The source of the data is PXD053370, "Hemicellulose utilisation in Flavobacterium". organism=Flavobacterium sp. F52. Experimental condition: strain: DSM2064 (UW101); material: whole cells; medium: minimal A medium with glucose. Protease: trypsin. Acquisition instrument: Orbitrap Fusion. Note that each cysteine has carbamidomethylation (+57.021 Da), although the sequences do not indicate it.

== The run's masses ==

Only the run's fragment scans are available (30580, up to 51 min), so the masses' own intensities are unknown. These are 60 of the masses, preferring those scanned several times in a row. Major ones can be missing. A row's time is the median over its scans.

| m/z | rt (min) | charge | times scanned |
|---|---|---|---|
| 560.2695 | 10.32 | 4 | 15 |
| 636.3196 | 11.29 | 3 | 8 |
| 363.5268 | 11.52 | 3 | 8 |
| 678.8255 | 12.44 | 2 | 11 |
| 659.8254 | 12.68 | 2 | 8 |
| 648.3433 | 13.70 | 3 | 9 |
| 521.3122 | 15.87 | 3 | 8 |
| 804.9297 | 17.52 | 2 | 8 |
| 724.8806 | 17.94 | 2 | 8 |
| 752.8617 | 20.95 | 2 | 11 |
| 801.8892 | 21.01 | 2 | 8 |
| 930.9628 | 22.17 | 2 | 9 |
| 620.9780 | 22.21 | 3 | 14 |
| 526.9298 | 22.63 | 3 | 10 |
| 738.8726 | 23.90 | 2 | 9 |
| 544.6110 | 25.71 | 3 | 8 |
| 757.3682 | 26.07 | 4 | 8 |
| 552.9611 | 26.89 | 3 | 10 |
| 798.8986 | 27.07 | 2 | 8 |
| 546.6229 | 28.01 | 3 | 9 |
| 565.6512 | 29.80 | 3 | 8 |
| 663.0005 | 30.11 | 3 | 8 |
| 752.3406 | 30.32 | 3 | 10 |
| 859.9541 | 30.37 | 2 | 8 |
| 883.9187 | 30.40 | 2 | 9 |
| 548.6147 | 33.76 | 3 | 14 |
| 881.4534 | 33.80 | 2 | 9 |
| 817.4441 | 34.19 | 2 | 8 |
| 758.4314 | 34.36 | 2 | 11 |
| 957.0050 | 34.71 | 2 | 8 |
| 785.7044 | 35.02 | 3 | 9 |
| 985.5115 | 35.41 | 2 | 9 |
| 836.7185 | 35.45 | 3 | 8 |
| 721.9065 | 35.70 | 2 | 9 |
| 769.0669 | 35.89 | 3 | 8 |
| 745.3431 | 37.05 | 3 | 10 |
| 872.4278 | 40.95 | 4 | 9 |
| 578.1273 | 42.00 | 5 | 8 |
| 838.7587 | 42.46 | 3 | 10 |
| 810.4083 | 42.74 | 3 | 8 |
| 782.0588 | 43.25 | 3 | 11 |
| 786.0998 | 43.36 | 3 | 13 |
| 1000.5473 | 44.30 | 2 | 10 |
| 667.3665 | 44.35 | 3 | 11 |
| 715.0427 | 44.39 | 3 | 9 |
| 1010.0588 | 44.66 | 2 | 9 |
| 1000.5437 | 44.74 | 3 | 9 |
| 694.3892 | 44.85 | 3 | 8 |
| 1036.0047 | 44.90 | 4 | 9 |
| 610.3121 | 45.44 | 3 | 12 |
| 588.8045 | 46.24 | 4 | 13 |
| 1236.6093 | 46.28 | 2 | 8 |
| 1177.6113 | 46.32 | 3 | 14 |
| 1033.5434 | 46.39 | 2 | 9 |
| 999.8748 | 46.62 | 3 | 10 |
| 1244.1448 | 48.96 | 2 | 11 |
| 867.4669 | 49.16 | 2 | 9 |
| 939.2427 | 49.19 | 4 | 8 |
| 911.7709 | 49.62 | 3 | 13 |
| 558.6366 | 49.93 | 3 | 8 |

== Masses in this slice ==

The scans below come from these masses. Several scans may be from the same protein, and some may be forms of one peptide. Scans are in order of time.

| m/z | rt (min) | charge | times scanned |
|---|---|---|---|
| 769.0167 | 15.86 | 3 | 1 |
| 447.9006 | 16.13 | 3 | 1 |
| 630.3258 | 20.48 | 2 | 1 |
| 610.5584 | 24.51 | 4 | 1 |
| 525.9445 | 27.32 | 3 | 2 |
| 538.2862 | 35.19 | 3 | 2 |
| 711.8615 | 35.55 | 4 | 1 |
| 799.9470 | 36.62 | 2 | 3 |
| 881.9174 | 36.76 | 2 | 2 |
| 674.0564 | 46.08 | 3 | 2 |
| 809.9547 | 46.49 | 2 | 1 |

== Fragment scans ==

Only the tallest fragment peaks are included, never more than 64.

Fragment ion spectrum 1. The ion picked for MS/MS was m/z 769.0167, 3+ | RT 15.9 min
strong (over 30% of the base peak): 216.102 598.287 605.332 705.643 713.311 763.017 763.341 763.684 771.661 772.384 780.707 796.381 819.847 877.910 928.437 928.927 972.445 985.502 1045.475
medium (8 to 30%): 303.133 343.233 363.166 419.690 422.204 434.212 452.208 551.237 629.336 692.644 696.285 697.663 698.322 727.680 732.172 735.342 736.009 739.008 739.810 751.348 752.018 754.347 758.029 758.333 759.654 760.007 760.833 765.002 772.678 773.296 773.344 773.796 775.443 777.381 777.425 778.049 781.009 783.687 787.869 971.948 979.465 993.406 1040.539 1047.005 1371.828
Identified fragments:
605.332,y5
777.381,y7
877.910,y15^2
928.437,y16^2
971.948,y17^2
1045.475,y18^2
363.166,b3
551.237,b5
698.322,b12-H2O^2
763.017,prec-H2O^3
763.341,prec-NH3^3
434.212,int(NYR)
Likeliest peptide: TNFSTSDNINYRDGDKQSSR (0.90)

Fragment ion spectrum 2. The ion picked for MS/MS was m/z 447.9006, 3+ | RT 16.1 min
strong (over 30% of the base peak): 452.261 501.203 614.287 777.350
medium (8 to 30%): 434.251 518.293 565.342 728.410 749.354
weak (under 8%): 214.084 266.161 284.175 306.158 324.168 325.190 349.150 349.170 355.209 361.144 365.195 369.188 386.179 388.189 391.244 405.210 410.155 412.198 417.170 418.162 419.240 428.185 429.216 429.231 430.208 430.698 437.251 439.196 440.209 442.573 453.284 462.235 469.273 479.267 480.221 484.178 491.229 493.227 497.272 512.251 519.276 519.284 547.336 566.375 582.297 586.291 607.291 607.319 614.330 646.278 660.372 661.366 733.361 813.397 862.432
Identified fragments:
284.175,y2
355.209,y3
452.261,y4
565.342,y5
728.410,y6
386.179,b3
501.203,b4
614.287,b5
777.350,b6
266.161,y2-H2O
434.251,y4-H2O
484.178,b4-NH3
586.291,a5
749.354,a6
306.158,int(PAH)
419.240,int(IPAH)
Likeliest peptide: RNDDIYIPAHK (0.99)

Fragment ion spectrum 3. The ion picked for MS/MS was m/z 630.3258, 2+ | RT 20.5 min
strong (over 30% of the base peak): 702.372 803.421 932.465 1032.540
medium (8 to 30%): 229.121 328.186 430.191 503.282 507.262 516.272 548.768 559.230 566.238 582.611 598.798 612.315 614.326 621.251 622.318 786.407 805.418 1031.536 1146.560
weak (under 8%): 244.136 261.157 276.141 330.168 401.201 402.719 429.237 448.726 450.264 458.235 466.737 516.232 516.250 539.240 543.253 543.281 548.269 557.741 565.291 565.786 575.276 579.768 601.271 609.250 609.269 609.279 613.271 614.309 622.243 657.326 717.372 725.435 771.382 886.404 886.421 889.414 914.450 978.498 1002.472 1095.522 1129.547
Identified fragments:
261.157,y2
503.282,y4
702.372,y6
803.421,y7
932.465,y8
466.737,y8^2
1031.536,y9
516.272,y9^2
1146.560,y10
229.121,b2
328.186,b3
886.421,b8
614.309,y5-NH3
786.407,y7-NH3
914.450,y8-H2O
507.262,y9-H2O^2
1129.547,y10-NH3
1095.522,b10-H2O
330.168,int(VET)
401.201,int(VETA)
430.191,int(ETAQ)
1032.540,y9 isotope
Likeliest peptide: IDVETAQEINK (0.99)

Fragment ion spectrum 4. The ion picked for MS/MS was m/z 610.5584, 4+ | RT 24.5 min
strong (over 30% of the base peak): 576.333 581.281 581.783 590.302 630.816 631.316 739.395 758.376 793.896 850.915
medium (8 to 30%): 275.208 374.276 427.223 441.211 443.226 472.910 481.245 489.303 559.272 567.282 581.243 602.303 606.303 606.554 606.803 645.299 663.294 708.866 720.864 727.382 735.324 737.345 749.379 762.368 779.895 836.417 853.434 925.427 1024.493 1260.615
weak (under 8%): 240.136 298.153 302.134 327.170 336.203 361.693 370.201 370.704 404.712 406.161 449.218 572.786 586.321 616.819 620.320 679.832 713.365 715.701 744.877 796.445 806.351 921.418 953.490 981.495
Identified fragments:
275.208,y2
374.276,y3
489.303,y4
576.333,y5
739.395,y6
370.201,y6^2
853.434,y7
427.223,y7^2
981.495,y9
590.302,y11^2
953.490,y17^2
406.161,b3
663.294,b5
762.368,b6
925.427,b7
1024.493,b8
581.281,b9^2
1260.615,b10
630.816,b10^2
758.376,b13^2
793.896,b14^2
850.915,b15^2
361.693,y6-NH3^2
836.417,y7-NH3
581.783,y11-NH3^2
631.316,y12-NH3^2
720.864,b12-H2O^2
749.379,b13-H2O^2
606.303,prec-NH3^4
302.134,int(SDV)
336.203,int(VHV)
441.211,int(PTGAN)
606.554,prec-NH3^4 isotope
606.803,prec-NH3^4 2nd isotope
Likeliest peptide: FEEKEVYVHVPTGANYSDVKK (0.99)

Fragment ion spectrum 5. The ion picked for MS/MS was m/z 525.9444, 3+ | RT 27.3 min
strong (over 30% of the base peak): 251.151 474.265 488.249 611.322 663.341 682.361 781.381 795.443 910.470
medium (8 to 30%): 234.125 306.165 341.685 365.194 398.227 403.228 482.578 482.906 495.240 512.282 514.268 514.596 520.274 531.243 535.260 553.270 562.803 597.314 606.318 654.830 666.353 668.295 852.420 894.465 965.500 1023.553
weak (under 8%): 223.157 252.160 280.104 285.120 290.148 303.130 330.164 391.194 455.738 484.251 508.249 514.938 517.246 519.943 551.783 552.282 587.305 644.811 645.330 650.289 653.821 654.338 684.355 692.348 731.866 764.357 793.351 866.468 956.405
Identified fragments:
290.148,y2
403.228,y3
474.265,y4
611.322,y5
306.165,y5^2
682.361,y6
341.685,y6^2
795.443,y7
398.227,y7^2
910.470,y8
455.738,y8^2
1023.553,y9
512.282,y9^2
562.803,y10^2
606.318,y11^2
663.341,y12^2
731.866,y13^2
488.249,y13^3
251.151,b2
365.194,b3
553.270,b5
666.353,b6
781.381,b7
391.194,b7^2
894.465,b8
965.500,b9
551.783,b10^2
587.305,b11^2
597.314,y11-H2O^2
654.338,y12-H2O^2
654.830,y12-NH3^2
535.260,b5-H2O
764.357,b7-NH3
692.348,b13-H2O^2
223.157,a2
866.468,a8
519.943,prec-H2O^3
520.274,prec-NH3^3
285.120,int(NST-H2O)
303.130,int(NST)
330.164,int(TLD)
552.282,b10^2 isotope
Likeliest peptide: LHNSTLDLAHALDR (0.99)

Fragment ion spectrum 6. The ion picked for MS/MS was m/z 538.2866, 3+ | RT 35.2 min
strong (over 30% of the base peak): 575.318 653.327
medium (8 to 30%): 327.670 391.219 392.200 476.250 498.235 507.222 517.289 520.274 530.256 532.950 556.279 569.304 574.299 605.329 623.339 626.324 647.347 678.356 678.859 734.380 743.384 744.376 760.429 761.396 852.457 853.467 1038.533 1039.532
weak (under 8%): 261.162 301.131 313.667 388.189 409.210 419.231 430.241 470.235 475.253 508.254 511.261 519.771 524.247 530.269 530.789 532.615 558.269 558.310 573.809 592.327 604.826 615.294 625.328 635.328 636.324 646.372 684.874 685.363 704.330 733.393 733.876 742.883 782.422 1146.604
Identified fragments:
409.210,y3
556.279,y4
653.327,y5
391.219,y6^2
852.457,y7
1038.533,y8
519.771,y8^2
569.304,y9^2
604.826,y10^2
678.356,y11^2
742.883,y12^2
476.250,b4
575.318,b5
761.396,b6
733.876,b12^2
635.328,y5-H2O
511.261,y8-NH3^2
734.380,y12-NH3^2
388.189,b3-NH3
743.384,b6-H2O
744.376,b6-NH3
532.615,prec-NH3^3
507.222,int(PFFD)
605.329,y10^2 isotope
678.859,y11^2 isotope
1039.532,y8 isotope
Likeliest peptide: KEFAVWAKPFFDK (0.99)

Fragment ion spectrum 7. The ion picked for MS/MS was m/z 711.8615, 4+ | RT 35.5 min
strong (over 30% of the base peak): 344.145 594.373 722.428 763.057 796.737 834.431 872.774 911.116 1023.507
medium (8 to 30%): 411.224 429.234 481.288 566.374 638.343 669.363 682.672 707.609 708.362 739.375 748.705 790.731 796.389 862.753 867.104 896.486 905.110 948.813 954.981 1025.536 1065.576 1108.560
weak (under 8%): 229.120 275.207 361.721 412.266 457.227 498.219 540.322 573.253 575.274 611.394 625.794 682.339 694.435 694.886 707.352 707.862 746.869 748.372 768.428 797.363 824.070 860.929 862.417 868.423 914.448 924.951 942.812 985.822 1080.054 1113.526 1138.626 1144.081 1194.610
Identified fragments:
275.207,y2
412.266,y3
540.322,y4
669.363,y5
768.428,y6
896.486,y7
1025.536,y8
1138.626,y9
638.343,y10^2
694.886,y11^2
954.981,y15^2
1023.507,y16^2
682.672,y16^3
1080.054,y17^2
1108.560,y18^2
739.375,y18^3
1144.081,y19^2
763.057,y19^3
1194.610,y20^2
796.737,y20^3
834.431,y21^3
872.774,y22^3
911.116,y23^3
229.120,b2
344.145,b3
457.227,b4
429.234,a4
707.352,prec-H2O^4
707.609,prec-NH3^4
948.813,prec^3
707.862,prec-NH3^4 isotope
Likeliest peptide: LDDITAGIHNNYELHLEQVEQHKK (0.99)

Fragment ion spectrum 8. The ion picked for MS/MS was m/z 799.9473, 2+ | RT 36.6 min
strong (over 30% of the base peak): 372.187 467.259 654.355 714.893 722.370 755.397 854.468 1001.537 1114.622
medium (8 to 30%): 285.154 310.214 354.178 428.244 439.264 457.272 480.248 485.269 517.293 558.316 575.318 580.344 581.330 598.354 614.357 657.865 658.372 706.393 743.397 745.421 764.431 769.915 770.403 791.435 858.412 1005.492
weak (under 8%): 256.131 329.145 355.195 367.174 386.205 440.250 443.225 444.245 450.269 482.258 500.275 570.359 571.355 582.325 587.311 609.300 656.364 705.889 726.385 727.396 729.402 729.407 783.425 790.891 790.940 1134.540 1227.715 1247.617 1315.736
Identified fragments:
517.293,y4
654.355,y5
755.397,y6
854.468,y7
1001.537,y8
1114.622,y9
1227.715,y10
614.357,y10^2
657.865,y11^2
714.893,y12^2
764.431,y13^2
285.154,b3
372.187,b4
485.269,b5
598.354,b6
745.421,b7
500.275,y4-NH3
705.889,y12-H2O^2
354.178,b4-H2O
467.259,b5-H2O
580.344,b6-H2O
581.330,b6-NH3
457.272,a5
570.359,a6
790.940,prec-H2O^2
791.435,prec-NH3^2
367.174,int(THQ)
Likeliest peptide: AVNSLLFVTHQLEK (0.99)

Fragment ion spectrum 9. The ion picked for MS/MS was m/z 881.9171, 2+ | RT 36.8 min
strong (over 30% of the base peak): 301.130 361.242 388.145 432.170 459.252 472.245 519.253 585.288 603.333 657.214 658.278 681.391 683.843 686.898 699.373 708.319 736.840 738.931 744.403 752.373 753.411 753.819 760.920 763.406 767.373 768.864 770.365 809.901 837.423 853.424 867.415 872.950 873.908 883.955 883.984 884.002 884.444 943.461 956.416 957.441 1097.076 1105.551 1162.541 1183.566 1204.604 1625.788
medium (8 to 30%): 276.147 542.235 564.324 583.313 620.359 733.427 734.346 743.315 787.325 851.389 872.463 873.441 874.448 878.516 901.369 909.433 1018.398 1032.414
Identified fragments:
361.242,y3
1105.551,y9
1204.604,y10
1625.788,y13
301.130,b2
658.278,b5
787.325,b6
901.369,b7
1032.414,b8
743.315,b12-H2O^2
Likeliest peptide: HYEEVENMLQETLK (0.99)

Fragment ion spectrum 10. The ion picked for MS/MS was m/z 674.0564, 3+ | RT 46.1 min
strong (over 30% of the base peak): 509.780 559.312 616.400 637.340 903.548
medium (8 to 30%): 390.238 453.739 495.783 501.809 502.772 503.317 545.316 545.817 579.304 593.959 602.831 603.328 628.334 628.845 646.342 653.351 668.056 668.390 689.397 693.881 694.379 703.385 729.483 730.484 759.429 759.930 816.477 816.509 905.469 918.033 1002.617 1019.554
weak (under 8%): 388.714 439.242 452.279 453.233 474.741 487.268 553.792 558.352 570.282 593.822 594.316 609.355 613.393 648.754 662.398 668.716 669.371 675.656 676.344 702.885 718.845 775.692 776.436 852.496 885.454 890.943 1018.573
Identified fragments:
390.238,y4
503.317,y5
616.400,y6
729.483,y7
816.509,y8
903.548,y9
452.279,y9^2
1002.617,y10
501.809,y10^2
558.352,y11^2
918.033,y17^2
776.436,b7
388.714,b7^2
905.469,b8
453.233,b8^2
1018.573,b9
509.780,b9^2
559.312,b10^2
602.831,b11^2
646.342,b12^2
702.885,b13^2
759.429,b14^2
593.822,b11-H2O^2
594.316,b11-NH3^2
637.340,b12-H2O^2
693.881,b13-H2O^2
694.379,b13-NH3^2
668.056,prec-H2O^3
668.390,prec-NH3^3
603.328,b11^2 isotope
Likeliest peptide: GKSDKFIELVSSLILATAK (0.99)

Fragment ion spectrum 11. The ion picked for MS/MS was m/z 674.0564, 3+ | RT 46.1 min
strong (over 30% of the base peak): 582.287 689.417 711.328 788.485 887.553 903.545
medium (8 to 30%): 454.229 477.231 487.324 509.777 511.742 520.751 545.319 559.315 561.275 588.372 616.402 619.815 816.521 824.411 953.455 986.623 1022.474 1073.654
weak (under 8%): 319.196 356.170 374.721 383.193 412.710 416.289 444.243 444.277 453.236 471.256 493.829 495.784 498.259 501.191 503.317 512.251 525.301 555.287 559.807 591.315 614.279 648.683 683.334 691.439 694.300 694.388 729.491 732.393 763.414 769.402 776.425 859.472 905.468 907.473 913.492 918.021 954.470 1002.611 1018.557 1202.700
The same precursor as scan 10 and at about the same time. Shared peaks include scan 10's b10^2, y5, y6, y7, y8, y9, y10 and y17^2.
Identified fragments:
319.196,y3
503.317,y5
616.402,y6
729.491,y7
816.521,y8
903.545,y9
1002.611,y10
918.021,y17^2
776.425,b7
905.468,b8
453.236,b8^2
1018.557,b9
509.777,b9^2
559.315,b10^2
498.259,b5-H2O
444.243,b8-H2O^2
694.388,b13-NH3^2
Likeliest peptide: GKSDKFIELVSSLILATAK (0.99)

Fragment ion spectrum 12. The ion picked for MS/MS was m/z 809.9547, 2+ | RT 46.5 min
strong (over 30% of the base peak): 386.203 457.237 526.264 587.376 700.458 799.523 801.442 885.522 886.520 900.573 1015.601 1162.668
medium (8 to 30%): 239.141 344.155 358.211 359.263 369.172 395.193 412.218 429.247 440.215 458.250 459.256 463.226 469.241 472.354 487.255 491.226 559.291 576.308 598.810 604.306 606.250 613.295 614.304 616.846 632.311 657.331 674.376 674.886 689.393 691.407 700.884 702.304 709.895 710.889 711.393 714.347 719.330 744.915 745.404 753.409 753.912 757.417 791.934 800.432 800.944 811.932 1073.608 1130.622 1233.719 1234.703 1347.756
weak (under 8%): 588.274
Identified fragments:
359.263,y3
472.354,y4
587.376,y5
700.458,y6
799.523,y7
900.573,y8
1015.601,y9
1162.668,y10
1233.719,y11
1347.756,y12
674.376,y12^2
709.895,y13^2
753.409,y14^2
386.203,b4
457.237,b5
604.306,b6
719.330,b7
700.884,y13-H2O^2
369.172,b4-NH3
440.215,b5-NH3
702.304,b7-NH3
429.247,a5
576.308,a6
800.944,prec-H2O^2
801.442,prec-NH3^2
344.155,int(SANA)
753.912,y14^2 isotope
Likeliest peptide: LSANAFDTVIDIVLK (0.99)

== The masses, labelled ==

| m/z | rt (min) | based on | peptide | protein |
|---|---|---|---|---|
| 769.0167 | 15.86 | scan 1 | TNFSTSDNINYRDGDKQSSR | - |
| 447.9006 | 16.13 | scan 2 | RNDDIYIPAHK | - |
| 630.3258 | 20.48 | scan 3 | IDVETAQEINK | - |
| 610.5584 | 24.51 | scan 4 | FEEKEVYVHVPTGANYSDVKK | - |
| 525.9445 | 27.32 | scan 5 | LHNSTLDLAHALDR | - |
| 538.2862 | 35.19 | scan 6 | KEFAVWAKPFFDK | - |
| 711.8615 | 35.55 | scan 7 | LDDITAGIHNNYELHLEQVEQHKK | - |
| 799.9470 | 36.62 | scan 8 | AVNSLLFVTHQLEK | - |
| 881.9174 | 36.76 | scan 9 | HYEEVENMLQETLK | Short-chain dehydrogenase/reductase SDR (A0A444W4F4) |
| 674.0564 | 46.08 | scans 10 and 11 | GKSDKFIELVSSLILATAK | - |
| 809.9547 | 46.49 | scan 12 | LSANAFDTVIDIVLK | Short-chain dehydrogenase/reductase SDR (A0A444W4F4) |

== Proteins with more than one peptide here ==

- Scans 9 and 12: 2 peptides of Short-chain dehydrogenase/reductase SDR (NU08_0015, A0A444W4F4, Flavobacterium anhuiense). These scans cover residues 76-89 and 112-126 of its 293 residues.